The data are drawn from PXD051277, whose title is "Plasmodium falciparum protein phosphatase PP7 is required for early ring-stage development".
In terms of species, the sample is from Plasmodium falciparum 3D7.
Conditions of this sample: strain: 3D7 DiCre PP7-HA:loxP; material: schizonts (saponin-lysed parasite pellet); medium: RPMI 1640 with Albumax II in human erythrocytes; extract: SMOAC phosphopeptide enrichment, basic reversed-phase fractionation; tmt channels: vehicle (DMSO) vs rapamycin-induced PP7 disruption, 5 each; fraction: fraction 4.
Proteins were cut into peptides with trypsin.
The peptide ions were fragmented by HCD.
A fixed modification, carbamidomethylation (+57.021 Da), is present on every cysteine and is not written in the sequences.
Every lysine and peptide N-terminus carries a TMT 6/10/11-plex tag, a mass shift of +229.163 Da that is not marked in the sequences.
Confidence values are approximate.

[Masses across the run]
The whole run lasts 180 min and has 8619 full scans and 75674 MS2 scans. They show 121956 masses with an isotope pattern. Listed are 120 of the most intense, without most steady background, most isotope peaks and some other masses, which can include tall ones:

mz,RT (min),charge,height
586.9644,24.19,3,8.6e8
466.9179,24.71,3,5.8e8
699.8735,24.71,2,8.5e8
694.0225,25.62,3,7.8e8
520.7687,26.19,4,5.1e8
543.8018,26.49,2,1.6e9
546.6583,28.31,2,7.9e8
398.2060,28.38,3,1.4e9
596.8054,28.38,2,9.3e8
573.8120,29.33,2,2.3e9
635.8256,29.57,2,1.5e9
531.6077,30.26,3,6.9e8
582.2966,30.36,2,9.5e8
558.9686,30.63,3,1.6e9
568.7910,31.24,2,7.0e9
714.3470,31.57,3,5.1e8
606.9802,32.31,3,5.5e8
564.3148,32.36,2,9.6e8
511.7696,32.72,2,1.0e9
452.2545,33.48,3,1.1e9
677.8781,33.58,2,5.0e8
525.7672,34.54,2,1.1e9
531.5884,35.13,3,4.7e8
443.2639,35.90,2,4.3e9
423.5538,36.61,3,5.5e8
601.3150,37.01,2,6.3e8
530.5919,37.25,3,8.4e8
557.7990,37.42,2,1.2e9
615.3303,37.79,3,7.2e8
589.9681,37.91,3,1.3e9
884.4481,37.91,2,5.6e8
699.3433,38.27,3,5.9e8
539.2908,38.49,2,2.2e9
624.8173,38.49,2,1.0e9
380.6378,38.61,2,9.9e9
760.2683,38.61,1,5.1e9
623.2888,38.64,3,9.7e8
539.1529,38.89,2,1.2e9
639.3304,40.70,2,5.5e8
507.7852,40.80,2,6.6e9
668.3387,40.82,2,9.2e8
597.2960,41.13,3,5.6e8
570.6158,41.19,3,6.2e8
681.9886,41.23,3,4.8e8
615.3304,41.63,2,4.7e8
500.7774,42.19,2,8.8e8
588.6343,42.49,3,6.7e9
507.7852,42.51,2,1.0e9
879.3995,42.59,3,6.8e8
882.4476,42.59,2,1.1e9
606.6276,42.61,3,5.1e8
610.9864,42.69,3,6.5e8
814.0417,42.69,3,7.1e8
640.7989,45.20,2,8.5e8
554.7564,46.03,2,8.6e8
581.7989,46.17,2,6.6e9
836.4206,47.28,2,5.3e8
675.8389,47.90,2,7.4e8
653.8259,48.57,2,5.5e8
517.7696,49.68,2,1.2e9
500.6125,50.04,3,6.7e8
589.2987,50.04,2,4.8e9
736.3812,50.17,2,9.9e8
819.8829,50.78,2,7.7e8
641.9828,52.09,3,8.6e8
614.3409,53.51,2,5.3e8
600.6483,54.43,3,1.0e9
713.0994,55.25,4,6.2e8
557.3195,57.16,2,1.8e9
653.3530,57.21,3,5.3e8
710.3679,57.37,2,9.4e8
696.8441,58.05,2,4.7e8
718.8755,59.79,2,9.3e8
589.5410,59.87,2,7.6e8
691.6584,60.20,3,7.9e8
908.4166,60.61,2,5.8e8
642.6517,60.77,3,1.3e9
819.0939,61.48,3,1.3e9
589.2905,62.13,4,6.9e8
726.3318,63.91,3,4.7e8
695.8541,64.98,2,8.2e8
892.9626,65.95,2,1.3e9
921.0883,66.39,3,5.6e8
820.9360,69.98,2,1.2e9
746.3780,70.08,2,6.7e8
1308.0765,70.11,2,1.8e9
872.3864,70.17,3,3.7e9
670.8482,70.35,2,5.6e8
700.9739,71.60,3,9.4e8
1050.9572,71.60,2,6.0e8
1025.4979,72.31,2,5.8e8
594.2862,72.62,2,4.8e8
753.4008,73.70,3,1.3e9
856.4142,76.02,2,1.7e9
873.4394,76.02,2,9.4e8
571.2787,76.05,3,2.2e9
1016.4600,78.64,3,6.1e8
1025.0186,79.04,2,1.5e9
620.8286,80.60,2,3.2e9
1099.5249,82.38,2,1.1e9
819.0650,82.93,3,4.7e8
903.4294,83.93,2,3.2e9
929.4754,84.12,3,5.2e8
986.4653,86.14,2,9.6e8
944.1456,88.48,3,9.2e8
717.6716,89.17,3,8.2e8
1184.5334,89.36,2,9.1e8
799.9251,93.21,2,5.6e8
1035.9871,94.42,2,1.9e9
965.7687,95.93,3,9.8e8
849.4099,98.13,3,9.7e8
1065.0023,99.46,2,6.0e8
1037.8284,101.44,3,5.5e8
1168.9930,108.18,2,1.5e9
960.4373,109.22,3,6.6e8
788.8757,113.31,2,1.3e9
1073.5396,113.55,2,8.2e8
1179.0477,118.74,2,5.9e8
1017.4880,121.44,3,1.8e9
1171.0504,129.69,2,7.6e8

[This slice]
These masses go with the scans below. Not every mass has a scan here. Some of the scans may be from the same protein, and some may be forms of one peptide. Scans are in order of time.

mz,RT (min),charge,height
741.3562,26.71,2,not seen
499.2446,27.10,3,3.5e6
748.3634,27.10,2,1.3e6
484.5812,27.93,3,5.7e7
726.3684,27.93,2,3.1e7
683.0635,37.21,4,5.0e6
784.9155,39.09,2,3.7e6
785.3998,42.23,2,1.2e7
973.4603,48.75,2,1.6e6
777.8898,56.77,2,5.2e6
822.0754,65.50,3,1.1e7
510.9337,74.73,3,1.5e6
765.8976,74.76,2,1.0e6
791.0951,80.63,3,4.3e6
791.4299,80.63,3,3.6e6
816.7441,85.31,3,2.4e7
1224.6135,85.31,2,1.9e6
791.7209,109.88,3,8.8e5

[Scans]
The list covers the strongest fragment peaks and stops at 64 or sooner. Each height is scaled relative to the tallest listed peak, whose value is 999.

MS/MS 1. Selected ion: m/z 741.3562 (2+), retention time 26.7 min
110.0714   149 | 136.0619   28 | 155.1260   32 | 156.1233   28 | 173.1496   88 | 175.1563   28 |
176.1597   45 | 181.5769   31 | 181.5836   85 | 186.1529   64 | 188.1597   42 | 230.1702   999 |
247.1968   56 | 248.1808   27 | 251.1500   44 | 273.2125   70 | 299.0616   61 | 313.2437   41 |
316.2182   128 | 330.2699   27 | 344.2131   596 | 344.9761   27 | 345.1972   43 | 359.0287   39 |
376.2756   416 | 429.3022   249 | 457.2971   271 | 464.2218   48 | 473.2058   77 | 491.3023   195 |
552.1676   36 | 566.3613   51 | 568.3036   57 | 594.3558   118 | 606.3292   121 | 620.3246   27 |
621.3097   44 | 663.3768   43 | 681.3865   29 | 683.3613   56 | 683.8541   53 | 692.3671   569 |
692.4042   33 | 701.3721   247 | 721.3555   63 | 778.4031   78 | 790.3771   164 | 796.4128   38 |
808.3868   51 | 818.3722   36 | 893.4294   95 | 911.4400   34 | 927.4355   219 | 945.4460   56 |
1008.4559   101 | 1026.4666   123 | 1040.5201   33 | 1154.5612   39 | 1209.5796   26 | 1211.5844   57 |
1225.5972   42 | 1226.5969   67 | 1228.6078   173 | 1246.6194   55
Fragment ions:
y1 +K: 376.28
y2 +D: 491.30
y3 +D: 606.33
y4 +D: 721.36
b1 +N: 344.21
b2 +I: 457.30
b3 +H: 594.36
y5-H3PO4: 790.38
y6-H3PO4: 927.44
y6-H3PO4^2: 464.22
y7-H3PO4: 1040.52
b4-H3PO4: 663.38
b5-H3PO4: 778.40
b6-H3PO4: 893.43
b7-H3PO4: 1008.46
a1: 316.22
a2: 429.30
a3: 566.36
prec-H3PO4^2: 692.37
IH internal: 251.15
immonium H: 110.07
intact tag: 230.17
What it could be:
#1 NIHS[Phospho]DDDK (0.99)

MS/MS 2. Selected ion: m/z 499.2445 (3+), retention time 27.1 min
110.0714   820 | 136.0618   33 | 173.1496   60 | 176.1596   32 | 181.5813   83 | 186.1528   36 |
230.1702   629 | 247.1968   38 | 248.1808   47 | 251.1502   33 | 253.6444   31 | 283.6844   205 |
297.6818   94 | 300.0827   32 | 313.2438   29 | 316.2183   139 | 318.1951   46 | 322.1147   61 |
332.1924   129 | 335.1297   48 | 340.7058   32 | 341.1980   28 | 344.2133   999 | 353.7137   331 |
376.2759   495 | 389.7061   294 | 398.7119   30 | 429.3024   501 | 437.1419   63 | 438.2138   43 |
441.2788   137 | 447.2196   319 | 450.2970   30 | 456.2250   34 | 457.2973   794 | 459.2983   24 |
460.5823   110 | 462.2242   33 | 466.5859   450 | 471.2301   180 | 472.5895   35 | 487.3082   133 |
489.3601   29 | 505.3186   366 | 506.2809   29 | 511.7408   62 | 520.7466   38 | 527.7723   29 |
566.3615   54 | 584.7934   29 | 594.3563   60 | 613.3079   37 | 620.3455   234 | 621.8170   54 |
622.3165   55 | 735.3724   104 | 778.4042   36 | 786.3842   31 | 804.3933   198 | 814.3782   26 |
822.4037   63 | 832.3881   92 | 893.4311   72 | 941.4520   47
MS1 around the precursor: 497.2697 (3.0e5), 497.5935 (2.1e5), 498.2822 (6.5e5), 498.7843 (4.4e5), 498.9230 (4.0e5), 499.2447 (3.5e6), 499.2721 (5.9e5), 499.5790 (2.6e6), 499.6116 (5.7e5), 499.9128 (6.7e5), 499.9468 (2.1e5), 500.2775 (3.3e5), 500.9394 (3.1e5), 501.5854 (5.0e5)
Fragment ions:
y1 +K: 376.28
y2 +E: 505.32
y3 +D: 620.35
y4 +D: 735.37
b1 +N: 344.21
b2 +I: 457.30
b3 +H: 594.36
b3^2: 297.68
y2-H2O: 487.31
y5-H3PO4: 804.39
y6-H3PO4: 941.45
y6-H3PO4^2: 471.23
y7-H3PO4^2: 527.77
b4-H3PO4^2: 332.19
b5-H3PO4: 778.40
b5-H3PO4^2: 389.71
b6-H3PO4: 893.43
b6-H3PO4^2: 447.22
b7-H3PO4^2: 511.74
a1: 316.22
a2: 429.30
a3: 566.36
prec-H3PO4^3: 466.59
IH internal: 251.15
immonium H: 110.07
intact tag: 230.17
What it could be:
#1 NIHS[Phospho]DDEK (0.99)

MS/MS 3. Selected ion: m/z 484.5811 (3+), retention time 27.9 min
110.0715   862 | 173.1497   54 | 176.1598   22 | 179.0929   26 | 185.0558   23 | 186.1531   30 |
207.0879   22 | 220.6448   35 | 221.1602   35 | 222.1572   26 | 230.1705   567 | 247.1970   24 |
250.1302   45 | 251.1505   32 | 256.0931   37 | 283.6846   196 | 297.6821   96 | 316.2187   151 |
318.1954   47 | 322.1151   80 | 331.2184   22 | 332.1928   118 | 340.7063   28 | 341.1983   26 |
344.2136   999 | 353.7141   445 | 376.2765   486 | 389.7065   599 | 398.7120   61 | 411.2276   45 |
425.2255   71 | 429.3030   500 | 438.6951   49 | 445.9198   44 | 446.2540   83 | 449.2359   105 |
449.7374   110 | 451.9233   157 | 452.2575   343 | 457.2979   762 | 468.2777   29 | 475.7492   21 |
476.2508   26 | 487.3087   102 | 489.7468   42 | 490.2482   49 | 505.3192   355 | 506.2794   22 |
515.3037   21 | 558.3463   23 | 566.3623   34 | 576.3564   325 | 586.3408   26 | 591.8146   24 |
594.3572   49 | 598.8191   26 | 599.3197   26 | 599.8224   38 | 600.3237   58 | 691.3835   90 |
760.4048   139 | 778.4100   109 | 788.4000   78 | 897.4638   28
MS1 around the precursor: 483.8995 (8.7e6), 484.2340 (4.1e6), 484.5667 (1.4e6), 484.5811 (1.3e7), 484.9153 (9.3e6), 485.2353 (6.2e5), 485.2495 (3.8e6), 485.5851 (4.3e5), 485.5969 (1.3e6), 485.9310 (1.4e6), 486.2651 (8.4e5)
Fragment ions:
y1 +K: 376.28
y2 +E: 505.32
y3 +A: 576.36
y4 +D: 691.38
b1 +N: 344.21
b2 +I: 457.30
b3 +H: 594.36
b3^2: 297.68
b5^2 +S[Phospho]D: 438.70
y2-H2O: 487.31
y3-H2O: 558.35
y5-H3PO4: 760.40
y6-H3PO4: 897.46
y6-H3PO4^2: 449.24
b4-H3PO4^2: 332.19
b5-H3PO4: 778.41
b5-H3PO4^2: 389.71
b6-H3PO4^2: 425.23
b7-H3PO4^2: 489.75
a1: 316.22
a2: 429.30
a3: 566.36
prec-H3PO4^3: 451.92
IH internal: 251.15
immonium H: 110.07
intact tag: 230.17
y6-H3PO4^2 13C: 449.74
b7-H3PO4^2 13C: 490.25
What it could be:
#1 NIHS[Phospho]DAEK (0.99)

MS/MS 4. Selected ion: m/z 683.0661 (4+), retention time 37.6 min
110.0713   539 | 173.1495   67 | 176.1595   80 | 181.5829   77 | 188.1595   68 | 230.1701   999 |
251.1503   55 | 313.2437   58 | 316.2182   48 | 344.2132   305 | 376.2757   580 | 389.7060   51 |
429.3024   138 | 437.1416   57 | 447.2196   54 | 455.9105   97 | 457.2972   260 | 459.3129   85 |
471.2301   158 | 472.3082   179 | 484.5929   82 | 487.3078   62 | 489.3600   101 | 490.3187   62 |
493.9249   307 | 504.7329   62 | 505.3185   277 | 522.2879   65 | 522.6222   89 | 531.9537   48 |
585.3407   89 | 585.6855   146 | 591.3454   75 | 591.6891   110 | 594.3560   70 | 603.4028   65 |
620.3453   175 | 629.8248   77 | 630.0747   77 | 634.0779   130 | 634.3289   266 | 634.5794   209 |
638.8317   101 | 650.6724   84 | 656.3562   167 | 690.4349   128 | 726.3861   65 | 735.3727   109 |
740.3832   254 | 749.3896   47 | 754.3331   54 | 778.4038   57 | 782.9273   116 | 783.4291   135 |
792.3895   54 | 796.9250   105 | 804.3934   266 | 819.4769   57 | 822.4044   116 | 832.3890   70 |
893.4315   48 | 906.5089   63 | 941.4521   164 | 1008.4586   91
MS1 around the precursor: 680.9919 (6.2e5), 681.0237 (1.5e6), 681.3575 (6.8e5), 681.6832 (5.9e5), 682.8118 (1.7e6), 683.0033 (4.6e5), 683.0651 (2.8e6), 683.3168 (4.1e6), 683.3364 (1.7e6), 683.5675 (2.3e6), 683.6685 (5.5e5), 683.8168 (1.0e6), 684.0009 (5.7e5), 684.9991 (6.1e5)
Relative to scan 2, the neutral mass is about 1233.52 Da heavier. Shared peaks include scan 2's b1, b2, b3, y1, y2, y3 and y4.
Fragment ions:
y1 +K: 376.28
y2 +E: 505.32
y3 +D: 620.35
y4 +D: 735.37
b1 +N: 344.21
b2 +I: 457.30
b3 +H: 594.36
y2-H2O: 487.31
y5-H3PO4: 804.39
y6-H3PO4: 941.45
y6-H3PO4^2: 471.23
b5-H3PO4: 778.40
b5-H3PO4^2: 389.71
b6-H3PO4: 893.43
b6-H3PO4^2: 447.22
b7-H3PO4: 1008.46
b7-H3PO4^2: 504.73
b9-H3PO4^2: 740.38
b10-H3PO4^2: 796.93
a1: 316.22
a2: 429.30
IH internal: 251.15
KN internal: 472.31
immonium H: 110.07
intact tag: 230.17
What it could be:
#1 NIHS[Phospho]DDDKNIHS[Phospho]DDEK (0.99)

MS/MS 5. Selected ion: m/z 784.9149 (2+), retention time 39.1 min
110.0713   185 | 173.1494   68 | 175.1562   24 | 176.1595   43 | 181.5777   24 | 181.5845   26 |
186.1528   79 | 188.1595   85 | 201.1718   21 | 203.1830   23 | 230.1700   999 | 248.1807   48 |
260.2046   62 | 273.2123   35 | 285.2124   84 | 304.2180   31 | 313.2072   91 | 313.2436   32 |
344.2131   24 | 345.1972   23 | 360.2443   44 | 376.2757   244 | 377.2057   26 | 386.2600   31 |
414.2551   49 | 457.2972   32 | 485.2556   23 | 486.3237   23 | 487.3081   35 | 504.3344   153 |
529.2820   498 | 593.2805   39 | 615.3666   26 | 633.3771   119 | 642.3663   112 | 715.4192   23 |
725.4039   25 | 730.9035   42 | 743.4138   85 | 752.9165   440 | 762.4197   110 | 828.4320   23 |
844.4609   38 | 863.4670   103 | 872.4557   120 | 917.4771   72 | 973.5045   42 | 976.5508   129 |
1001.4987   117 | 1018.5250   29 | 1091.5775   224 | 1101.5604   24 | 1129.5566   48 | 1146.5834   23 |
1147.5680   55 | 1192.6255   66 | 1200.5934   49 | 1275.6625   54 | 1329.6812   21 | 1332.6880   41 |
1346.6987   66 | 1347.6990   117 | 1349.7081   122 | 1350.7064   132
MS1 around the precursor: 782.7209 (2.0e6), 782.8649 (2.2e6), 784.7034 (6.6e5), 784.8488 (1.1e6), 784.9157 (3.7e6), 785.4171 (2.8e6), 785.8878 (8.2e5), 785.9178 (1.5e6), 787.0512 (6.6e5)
Fragment ions:
y1 +K: 376.28
y2 +Q: 504.33
y3 +E: 633.38
y4 +E: 762.42
y5 +T: 863.47
y6 +L: 976.55
y7 +D: 1091.58
y8 +T: 1192.63
b1 +M[Oxidation]: 377.21
b3 +TD: 593.28
y2-H2O: 486.32
y2-NH3: 487.31
y3-H2O: 615.37
b2-CH4SO: 414.26
b3-CH4SO: 529.28
b4-CH4SO: 642.37
b5-CH4SO: 743.41
b6-CH4SO: 872.46
b7-CH4SO: 1001.50
b8-CH4SO: 1129.56
prec-CH4SO^2: 752.92
intact tag: 230.17
What it could be:
#1 M[Oxidation]TDLTEEQK (0.99)

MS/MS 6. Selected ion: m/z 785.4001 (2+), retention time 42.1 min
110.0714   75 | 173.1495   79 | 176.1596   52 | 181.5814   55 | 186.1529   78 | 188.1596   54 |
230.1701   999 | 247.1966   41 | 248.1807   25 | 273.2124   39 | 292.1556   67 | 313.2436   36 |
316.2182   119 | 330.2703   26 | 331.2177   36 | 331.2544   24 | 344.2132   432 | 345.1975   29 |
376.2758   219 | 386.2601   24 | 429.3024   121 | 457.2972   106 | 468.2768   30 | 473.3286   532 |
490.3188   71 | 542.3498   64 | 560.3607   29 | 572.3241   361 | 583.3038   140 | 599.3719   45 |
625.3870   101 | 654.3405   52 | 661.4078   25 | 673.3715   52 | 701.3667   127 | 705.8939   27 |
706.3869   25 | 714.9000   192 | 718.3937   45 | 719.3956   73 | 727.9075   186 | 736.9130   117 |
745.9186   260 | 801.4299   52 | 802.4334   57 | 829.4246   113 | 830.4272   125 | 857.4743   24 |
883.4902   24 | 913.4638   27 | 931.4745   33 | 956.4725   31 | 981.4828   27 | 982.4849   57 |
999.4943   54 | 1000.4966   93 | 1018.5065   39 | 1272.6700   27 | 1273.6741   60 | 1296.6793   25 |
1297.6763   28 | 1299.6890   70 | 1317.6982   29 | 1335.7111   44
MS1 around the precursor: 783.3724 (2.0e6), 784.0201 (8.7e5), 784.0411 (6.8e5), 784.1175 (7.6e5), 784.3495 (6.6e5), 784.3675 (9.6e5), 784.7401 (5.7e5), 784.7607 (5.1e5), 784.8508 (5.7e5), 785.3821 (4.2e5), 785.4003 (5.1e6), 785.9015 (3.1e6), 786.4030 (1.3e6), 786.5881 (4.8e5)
Fragment ions:
y1 +K: 376.28
y2 +P: 473.33
y3 +S: 560.36
b1 +N: 344.21
b2 +I: 457.30
b3 +D: 572.32
b4 +E: 701.37
b5 +Q: 829.42
y3-H2O: 542.35
b7-H3PO4: 999.49
a1: 316.22
a2: 429.30
a4: 673.37
a5: 801.43
intact tag: 230.17
What it could be:
#1 NIDEQT[Phospho]SPK (0.55)
#2 NIDEQTS[Phospho]PK (0.45)
Localization is not certain.

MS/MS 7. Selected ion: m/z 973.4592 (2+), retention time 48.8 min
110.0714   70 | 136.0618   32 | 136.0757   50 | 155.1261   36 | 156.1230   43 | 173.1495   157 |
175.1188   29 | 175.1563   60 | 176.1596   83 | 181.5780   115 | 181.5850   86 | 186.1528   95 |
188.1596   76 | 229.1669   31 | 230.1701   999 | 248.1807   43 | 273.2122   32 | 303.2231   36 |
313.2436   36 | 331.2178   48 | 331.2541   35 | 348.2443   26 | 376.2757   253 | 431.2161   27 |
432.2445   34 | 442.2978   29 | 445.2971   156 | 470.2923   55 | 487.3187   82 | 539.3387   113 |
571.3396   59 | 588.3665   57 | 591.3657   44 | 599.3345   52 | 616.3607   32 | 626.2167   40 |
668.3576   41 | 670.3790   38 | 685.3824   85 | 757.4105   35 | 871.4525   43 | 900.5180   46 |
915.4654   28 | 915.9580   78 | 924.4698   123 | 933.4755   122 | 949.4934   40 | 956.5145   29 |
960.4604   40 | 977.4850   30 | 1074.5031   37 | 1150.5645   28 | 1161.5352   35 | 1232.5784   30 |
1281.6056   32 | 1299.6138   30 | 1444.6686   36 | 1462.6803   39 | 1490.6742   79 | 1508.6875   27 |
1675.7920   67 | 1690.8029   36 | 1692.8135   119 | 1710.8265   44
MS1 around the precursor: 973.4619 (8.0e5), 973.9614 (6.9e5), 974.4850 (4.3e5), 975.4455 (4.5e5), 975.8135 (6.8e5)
Fragment ions:
y1 +K: 376.28
y2 +Y: 539.34
y3 +M: 670.38
y4 +S: 757.41
y5 +N: 871.45
b1 +T: 331.22
b2 +R: 487.32
b3 +E: 616.36
y8-H3PO4: 1232.58
b2-NH3: 470.29
b3-NH3: 599.33
b4-H3PO4: 685.38
b6-H3PO4: 977.49
a1: 303.22
a3: 588.37
prec-H3PO4^2: 924.47
immonium Y: 136.08
intact tag: 230.17
What it could be:
#1 TRES[Phospho]YENSMYK (0.99)

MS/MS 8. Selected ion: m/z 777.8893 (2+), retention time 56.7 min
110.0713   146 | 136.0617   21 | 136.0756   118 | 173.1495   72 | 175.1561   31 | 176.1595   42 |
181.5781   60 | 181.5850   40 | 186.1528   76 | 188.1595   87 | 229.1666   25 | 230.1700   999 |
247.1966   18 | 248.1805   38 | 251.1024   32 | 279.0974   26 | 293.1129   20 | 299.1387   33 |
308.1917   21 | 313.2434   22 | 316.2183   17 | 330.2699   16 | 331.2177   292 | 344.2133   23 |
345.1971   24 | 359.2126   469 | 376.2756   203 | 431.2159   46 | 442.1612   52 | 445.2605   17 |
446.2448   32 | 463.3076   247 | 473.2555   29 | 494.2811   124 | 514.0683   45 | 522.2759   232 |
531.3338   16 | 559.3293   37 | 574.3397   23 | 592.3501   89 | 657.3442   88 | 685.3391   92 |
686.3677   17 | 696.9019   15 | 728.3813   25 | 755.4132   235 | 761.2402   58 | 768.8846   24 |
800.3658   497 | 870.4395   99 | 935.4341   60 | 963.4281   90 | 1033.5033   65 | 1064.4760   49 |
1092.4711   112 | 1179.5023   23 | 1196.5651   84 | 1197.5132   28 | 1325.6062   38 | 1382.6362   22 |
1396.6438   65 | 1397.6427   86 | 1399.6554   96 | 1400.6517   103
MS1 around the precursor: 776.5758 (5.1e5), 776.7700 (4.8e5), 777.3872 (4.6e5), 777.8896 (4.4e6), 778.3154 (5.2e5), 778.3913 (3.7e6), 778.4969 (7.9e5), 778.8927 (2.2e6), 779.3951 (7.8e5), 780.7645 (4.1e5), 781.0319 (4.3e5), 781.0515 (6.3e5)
Fragment ions:
y1 +K: 376.28
y2 +S: 463.31
y3 +E: 592.35
y4 +Y: 755.41
y5 +D: 870.44
y6 +Y: 1033.50
y7 +Y: 1196.57
b1 +E: 359.21
b2 +Y: 522.28
b3 +Y: 685.34
b4 +D: 800.37
b5 +Y: 963.43
b6 +E: 1092.47
b7 +S: 1179.50
y3-H2O: 574.34
a1: 331.22
a2: 494.28
a3: 657.34
a5: 935.43
a6: 1064.48
prec-H2O^2: 768.88
YD-CO internal: 251.10
YD internal: 279.10
YE internal: 293.11
YYD internal: 442.16
immonium Y: 136.08
intact tag: 230.17
What it could be:
#1 EYYDYESK (0.99)

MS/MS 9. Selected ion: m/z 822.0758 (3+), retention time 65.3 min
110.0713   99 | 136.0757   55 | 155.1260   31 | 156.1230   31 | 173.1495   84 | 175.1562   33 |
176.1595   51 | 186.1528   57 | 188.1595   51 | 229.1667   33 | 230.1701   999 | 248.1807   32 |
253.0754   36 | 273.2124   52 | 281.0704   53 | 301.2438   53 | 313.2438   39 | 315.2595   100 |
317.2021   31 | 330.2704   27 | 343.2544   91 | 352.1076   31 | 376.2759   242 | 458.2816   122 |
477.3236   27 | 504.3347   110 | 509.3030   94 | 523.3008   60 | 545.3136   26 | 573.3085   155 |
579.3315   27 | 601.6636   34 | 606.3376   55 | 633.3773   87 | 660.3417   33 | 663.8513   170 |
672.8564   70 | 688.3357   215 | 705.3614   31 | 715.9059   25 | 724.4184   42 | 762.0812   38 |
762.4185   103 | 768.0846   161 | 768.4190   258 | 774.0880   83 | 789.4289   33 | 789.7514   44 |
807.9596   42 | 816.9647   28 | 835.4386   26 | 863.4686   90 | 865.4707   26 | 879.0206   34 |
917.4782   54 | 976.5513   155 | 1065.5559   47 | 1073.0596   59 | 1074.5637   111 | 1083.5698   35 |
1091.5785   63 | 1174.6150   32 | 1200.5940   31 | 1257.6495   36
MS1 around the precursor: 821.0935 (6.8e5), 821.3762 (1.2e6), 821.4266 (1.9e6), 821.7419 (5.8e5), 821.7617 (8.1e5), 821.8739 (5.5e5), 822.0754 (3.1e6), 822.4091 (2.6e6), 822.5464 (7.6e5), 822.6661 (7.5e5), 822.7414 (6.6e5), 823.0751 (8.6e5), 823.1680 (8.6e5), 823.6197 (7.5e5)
Relative to scan 5, the neutral mass is about 895.39 Da heavier. The peaks in common include that scan's y1, y2, y3, y4, y5, y6 and y7.
Fragment ions:
y1 +K: 376.28
y2 +Q: 504.33
y3 +E: 633.38
y4 +E: 762.42
y5 +T: 863.47
y6 +L: 976.55
y7 +D: 1091.58
b1 +I: 343.25
b2 +D: 458.28
b3 +D: 573.31
b4 +D: 688.34
b5^2 +K: 523.30
b6-H2O: 1174.62
a1: 315.26
a3: 545.31
a4: 660.34
intact tag: 230.17
What it could be:
#1 IDDDKM[Oxidation]T[Phospho]DLTEEQK (0.99)

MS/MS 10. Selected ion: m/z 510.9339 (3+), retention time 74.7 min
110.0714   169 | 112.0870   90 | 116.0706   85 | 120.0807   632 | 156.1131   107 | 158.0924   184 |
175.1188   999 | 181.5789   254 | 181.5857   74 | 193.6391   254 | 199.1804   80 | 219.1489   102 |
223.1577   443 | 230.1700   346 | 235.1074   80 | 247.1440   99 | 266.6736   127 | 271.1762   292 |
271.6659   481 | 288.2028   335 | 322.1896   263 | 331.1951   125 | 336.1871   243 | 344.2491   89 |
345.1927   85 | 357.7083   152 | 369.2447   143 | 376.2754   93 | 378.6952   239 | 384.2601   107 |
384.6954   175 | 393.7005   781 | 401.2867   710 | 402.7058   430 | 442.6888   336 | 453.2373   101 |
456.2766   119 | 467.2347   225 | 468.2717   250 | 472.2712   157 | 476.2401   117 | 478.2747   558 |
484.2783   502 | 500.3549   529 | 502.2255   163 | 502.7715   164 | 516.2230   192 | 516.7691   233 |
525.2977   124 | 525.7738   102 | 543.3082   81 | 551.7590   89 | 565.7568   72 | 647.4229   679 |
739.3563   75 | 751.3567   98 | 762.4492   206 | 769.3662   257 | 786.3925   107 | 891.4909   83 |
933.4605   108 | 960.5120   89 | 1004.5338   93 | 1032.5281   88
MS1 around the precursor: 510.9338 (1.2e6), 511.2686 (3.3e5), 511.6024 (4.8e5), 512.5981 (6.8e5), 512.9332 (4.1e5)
Fragment ions:
y1 +R: 175.12
y2 +L: 288.20
y3 +I: 401.29
y4 +V: 500.35
y5 +F: 647.42
y6 +D: 762.45
y7 +E: 891.49
b1^2 +R: 193.64
b5^2: 442.69
b6^2 +F: 516.22
b7^2 +V: 565.76
y1-NH3: 158.09
y2-NH3: 271.18
y3-NH3: 384.26
y8-H3PO4: 960.51
b2-NH3: 456.28
b3-H3PO4^2: 271.67
b4-H3PO4^2: 336.19
b5-H3PO4: 786.39
b5-H3PO4^2: 393.70
b6-H3PO4: 933.46
b6-H3PO4^2: 467.23
b7-H3PO4: 1032.53
b7-H3PO4^2: 516.77
prec-H3PO4^3: 478.27
FV-CO internal: 219.15
FV internal: 247.14
immonium R-NH3: 112.09
immonium F: 120.08
intact tag: 230.17
What it could be:
#1 RSS[Phospho]EDFVILR (0.95)

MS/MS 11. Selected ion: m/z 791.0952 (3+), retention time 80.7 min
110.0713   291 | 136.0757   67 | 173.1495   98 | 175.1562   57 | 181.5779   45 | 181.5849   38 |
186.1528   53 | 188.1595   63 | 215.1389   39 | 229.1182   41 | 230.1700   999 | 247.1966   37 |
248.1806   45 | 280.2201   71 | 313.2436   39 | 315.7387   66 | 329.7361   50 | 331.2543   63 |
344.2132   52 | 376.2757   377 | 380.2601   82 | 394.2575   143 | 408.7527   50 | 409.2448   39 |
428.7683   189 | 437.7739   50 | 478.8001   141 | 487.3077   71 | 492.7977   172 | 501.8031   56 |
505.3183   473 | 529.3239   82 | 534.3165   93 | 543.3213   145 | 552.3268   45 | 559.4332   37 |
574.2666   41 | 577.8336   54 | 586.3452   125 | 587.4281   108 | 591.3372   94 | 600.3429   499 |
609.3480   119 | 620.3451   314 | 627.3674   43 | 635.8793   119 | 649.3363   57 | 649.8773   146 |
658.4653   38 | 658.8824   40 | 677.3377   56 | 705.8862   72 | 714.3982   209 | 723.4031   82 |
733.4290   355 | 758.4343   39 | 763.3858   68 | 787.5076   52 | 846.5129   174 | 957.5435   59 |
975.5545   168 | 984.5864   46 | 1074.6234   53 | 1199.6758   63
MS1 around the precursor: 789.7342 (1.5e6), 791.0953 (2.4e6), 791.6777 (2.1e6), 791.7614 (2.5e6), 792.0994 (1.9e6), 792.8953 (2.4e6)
Fragment ions:
y1 +K: 376.28
y2 +E: 505.32
y3 +D: 620.35
y4 +L: 733.43
y5 +I: 846.51
y6 +E: 975.55
y7 +V: 1074.62
b1 +K: 587.43
b2 +A: 658.47
b2^2: 329.74
b3 +E: 787.51
b3^2: 394.26
b7^2: 649.34
b9^2 +VE: 763.39
y2-H2O: 487.31
y6-H2O: 957.54
b4-H3PO4^2: 428.77
b5-H3PO4: 984.59
b5-H3PO4^2: 492.80
b6-H3PO4^2: 543.32
b7-H3PO4: 1199.68
b7-H3PO4^2: 600.34
b8-H3PO4^2: 649.88
b9-H3PO4^2: 714.40
a1: 559.43
prec-H3PO4^3: 758.43
VE internal: 229.12
intact tag: 230.17
What it could be:
#1 KAES[Phospho]QTNVEILDEK (0.80)
#2 KAESQT[Phospho]NVEILDEK (0.15)
Localization is not certain.

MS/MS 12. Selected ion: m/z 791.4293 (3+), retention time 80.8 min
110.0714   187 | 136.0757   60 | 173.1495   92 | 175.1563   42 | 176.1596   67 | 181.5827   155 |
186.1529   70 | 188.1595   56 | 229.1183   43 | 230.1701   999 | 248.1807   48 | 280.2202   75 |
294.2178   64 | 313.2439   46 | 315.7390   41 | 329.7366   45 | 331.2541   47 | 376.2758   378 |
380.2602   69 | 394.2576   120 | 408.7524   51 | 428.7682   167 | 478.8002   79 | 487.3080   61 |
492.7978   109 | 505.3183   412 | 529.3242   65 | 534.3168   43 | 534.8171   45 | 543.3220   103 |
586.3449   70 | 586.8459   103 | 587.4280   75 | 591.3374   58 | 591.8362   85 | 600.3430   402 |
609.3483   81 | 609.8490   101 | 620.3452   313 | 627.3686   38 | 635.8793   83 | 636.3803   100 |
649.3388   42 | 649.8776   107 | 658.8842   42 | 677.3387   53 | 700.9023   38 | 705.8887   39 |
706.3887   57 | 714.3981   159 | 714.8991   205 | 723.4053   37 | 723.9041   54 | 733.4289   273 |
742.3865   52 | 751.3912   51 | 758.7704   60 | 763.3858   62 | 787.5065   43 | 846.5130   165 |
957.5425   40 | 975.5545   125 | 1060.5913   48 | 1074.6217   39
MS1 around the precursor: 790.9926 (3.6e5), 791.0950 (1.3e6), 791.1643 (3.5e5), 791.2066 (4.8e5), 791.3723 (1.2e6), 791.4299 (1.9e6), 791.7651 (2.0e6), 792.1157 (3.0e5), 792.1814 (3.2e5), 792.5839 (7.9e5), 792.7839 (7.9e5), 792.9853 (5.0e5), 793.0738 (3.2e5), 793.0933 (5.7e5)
Fragment ions:
y1 +K: 376.28
y2 +E: 505.32
y3 +D: 620.35
y4 +L: 733.43
y5 +I: 846.51
y6 +E: 975.55
y7 +V: 1074.62
b1 +K: 587.43
b1^2: 294.22
b2^2 +A: 329.74
b3 +E: 787.51
b3^2: 394.26
b9^2: 763.39
y2-H2O: 487.31
y6-H2O: 957.54
b4-H3PO4^2: 428.77
b5-H3PO4^2: 492.80
b6-H3PO4^2: 543.32
b7-H3PO4^2: 600.34
b8-H3PO4^2: 649.88
b9-H3PO4^2: 714.40
VE internal: 229.12
intact tag: 230.17
b9-H3PO4^2 13C: 714.90
What it could be:
#1 KAES[Phospho]QTNVEILDEK with an M+1 precursor (0.99)

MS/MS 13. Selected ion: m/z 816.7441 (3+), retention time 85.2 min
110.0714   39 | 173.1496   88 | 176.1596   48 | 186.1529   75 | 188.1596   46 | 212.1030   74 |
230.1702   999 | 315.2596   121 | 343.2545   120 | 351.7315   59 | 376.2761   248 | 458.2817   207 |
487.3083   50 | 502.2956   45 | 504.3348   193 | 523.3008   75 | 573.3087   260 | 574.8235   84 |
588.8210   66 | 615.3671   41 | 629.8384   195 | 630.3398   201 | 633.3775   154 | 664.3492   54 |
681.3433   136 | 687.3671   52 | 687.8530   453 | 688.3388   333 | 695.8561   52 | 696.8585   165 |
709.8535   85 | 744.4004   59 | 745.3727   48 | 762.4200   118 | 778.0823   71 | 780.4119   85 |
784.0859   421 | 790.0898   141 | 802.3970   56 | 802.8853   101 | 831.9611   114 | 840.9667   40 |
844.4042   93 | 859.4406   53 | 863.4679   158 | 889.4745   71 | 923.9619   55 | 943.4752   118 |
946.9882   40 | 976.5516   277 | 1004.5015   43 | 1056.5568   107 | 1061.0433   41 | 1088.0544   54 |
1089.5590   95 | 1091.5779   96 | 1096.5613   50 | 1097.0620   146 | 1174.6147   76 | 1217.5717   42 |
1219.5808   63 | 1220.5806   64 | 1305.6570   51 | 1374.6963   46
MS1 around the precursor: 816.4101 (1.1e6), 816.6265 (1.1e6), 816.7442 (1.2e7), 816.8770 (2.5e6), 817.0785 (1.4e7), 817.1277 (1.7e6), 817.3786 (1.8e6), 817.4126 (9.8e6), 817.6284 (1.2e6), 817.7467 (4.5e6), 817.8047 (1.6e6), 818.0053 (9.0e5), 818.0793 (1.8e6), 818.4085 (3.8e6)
Against scan 9, the neutral mass is about 16.00 Da lighter. Shared peaks include that scan's b5^2, y1, y2, y3, y4, y5, y6 and y7.
Fragment ions:
y1 +K: 376.28
y2 +Q: 504.33
y3 +E: 633.38
y4 +E: 762.42
y5 +T: 863.47
y6 +L: 976.55
y7 +D: 1091.58
b1 +I: 343.25
b2 +D: 458.28
b3 +D: 573.31
b4 +D: 688.34
b5^2 +K: 523.30
b6^2 +M: 588.82
y2-NH3: 487.31
y3-H2O: 615.37
y8-H3PO4: 1174.61
y9-H3PO4: 1305.66
y10-H3PO4^2: 831.96
y11-H3PO4^2: 889.47
y12-H3PO4^2: 946.99
y13-H3PO4^2: 1004.50
b7-H3PO4^2: 630.34
b8-H3PO4: 1374.70
b8-H3PO4^2: 687.85
b11-H3PO4^2: 859.44
b12-H3PO4^2: 923.96
a1: 315.26
prec-H3PO4^3: 784.09
intact tag: 230.17
What it could be:
#1 IDDDKMT[Phospho]DLTEEQK (0.99)

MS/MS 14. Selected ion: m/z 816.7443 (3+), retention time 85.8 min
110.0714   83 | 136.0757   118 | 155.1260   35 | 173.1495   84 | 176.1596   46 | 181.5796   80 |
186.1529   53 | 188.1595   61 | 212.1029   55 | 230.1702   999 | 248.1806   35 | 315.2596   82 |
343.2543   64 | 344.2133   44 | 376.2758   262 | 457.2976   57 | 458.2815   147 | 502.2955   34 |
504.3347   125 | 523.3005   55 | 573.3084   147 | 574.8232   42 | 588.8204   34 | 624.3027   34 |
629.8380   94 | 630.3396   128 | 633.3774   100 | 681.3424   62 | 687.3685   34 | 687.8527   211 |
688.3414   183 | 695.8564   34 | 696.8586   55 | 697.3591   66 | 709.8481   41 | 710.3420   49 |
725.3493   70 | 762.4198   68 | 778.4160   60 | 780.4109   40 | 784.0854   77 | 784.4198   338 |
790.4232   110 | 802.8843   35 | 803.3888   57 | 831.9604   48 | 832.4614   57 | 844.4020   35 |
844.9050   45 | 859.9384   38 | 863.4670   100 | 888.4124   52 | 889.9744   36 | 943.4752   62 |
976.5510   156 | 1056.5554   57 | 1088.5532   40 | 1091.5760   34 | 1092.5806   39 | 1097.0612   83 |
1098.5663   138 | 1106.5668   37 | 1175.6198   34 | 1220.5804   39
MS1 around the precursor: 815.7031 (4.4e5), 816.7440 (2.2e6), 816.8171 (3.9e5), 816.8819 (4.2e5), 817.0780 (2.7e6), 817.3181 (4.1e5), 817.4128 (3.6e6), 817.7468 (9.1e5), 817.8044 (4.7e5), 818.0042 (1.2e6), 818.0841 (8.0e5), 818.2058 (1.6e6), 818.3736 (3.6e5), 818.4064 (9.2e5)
Same precursor as scan 13. The peaks in common include scan 13's b6^2, y1, y2, y3, y4, y5, y6 and y7.
Fragment ions:
y1 +K: 376.28
y2 +Q: 504.33
y3 +E: 633.38
y4 +E: 762.42
y5 +T: 863.47
y6 +L: 976.55
y7 +D: 1091.58
b1 +I: 343.25
b2 +D: 458.28
b3 +D: 573.31
b4 +D: 688.34
b5^2 +K: 523.30
b6^2 +M: 588.82
y10-H3PO4^2: 831.96
b7-H3PO4^2: 630.34
b8-H3PO4^2: 687.85
a1: 315.26
prec-H3PO4^3: 784.09
intact tag: 230.17
y10-H3PO4^2 13C: 832.46
y7 13C: 1092.58
What it could be:
#1 IDDDKMT[Phospho]DLTEEQK (0.99)

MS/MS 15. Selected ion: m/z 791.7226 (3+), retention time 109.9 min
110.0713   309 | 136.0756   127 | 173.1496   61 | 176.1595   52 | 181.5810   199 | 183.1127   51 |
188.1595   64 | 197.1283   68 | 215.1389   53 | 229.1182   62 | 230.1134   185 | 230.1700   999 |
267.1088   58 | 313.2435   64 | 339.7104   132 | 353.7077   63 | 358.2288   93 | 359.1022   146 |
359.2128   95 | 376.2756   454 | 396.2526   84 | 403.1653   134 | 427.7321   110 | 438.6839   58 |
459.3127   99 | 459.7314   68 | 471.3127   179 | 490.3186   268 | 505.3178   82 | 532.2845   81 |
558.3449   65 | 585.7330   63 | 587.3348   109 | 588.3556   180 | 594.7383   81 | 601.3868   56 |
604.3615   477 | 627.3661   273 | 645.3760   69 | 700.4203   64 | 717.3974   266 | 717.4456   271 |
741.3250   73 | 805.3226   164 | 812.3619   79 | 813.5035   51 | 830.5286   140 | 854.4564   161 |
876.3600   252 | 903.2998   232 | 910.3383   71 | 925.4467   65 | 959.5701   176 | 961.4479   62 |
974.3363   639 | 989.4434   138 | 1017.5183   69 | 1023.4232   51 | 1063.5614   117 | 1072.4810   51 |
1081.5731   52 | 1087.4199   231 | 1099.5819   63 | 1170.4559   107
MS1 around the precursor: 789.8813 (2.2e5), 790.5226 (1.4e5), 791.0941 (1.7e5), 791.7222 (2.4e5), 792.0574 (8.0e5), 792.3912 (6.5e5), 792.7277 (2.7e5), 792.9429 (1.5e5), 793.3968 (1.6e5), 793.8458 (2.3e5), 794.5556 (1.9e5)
Fragment ions:
y1 +K: 376.28
y5^2: 459.73
b2 +GA: 358.23
b3 +L: 471.31
b4 +S: 558.34
b5 +S: 645.38
b9: 1099.58
y2-CH4SO: 459.31
y3-CH4SO: 588.36
y4-CH4SO: 717.40
y5-CH4SO: 854.46
y5-CH4SO^2: 427.73
b5-H2O: 627.37
b9-H2O: 1081.57
immonium H: 110.07
immonium Y: 136.08
intact tag: 230.17
What it could be:
#1 GALSSPLEDLY[Phospho]HEEM[Oxidation]K (0.80)
#2 GALSS[Phospho]PLEDLYHEEM[Oxidation]K (0.05)
Localization is not certain.

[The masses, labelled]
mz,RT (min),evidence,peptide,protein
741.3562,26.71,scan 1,NIHS[Phospho]DDDK,DNA polymerase (Q9U0H1)
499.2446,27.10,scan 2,NIHS[Phospho]DDEK,DNA polymerase (Q9U0H1)
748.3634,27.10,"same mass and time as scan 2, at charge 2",NIHS[Phospho]DDEK,DNA polymerase (Q9U0H1)
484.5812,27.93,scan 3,NIHS[Phospho]DAEK,DNA polymerase (Q9U0H1)
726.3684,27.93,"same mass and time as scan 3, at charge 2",NIHS[Phospho]DAEK,DNA polymerase (Q9U0H1)
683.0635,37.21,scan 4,NIHS[Phospho]DDDKNIHS[Phospho]DDEK,DNA polymerase (Q9U0H1)
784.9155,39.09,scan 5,M[Oxidation]TDLTEEQK,Nucleosome assembly protein (Q8I608)
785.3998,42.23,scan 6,NIDEQT[Phospho]SPK (site uncertain),DNA polymerase (Q9U0H1)
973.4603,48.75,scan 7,TRES[Phospho]YENSMYK,DNA polymerase (Q9U0H1)
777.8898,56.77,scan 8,EYYDYESK,Nucleosome assembly protein (Q8I608)
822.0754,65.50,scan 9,IDDDKM[Oxidation]T[Phospho]DLTEEQK,Nucleosome assembly protein (Q8I608)
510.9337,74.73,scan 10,RSS[Phospho]EDFVILR,FLN
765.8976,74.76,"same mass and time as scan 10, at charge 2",RSS[Phospho]EDFVILR,FLN
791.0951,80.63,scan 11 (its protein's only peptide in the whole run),KAES[Phospho]QTNVEILDEK (site uncertain),T-complex protein 1 subunit gamma (Q8I5C4) (rests on one peptide)
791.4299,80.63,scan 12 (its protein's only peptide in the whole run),KAES[Phospho]QTNVEILDEK with an M+1 precursor,T-complex protein 1 subunit gamma (Q8I5C4) (rests on one peptide)
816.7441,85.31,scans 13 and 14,IDDDKMT[Phospho]DLTEEQK,Nucleosome assembly protein (Q8I608)
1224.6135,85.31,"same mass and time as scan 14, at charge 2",IDDDKMT[Phospho]DLTEEQK,Nucleosome assembly protein (Q8I608)
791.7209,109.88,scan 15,GALSSPLEDLY[Phospho]HEEM[Oxidation]K (site uncertain),FLN

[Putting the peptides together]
- Scans 1, 2, 3, 4, 6 and 7: 6 peptides of DNA polymerase (PF3D7_0411900, Q9U0H1). These scans cover residues 143-153, 595-603 and 1152-1175 of its 1912 residues.
- Scans 5, 8, 9, 13 and 14: 3 peptides of Nucleosome assembly protein (PF3D7_1203700, Q8I608). These scans cover residues 27-40 and 52-59 of its 347 residues.
- Scans 10 and 15: 2 peptides of Falcilysin (FLN, Q76NL8). These scans cover residues 246-261 and 774-783 of its 1193 residues.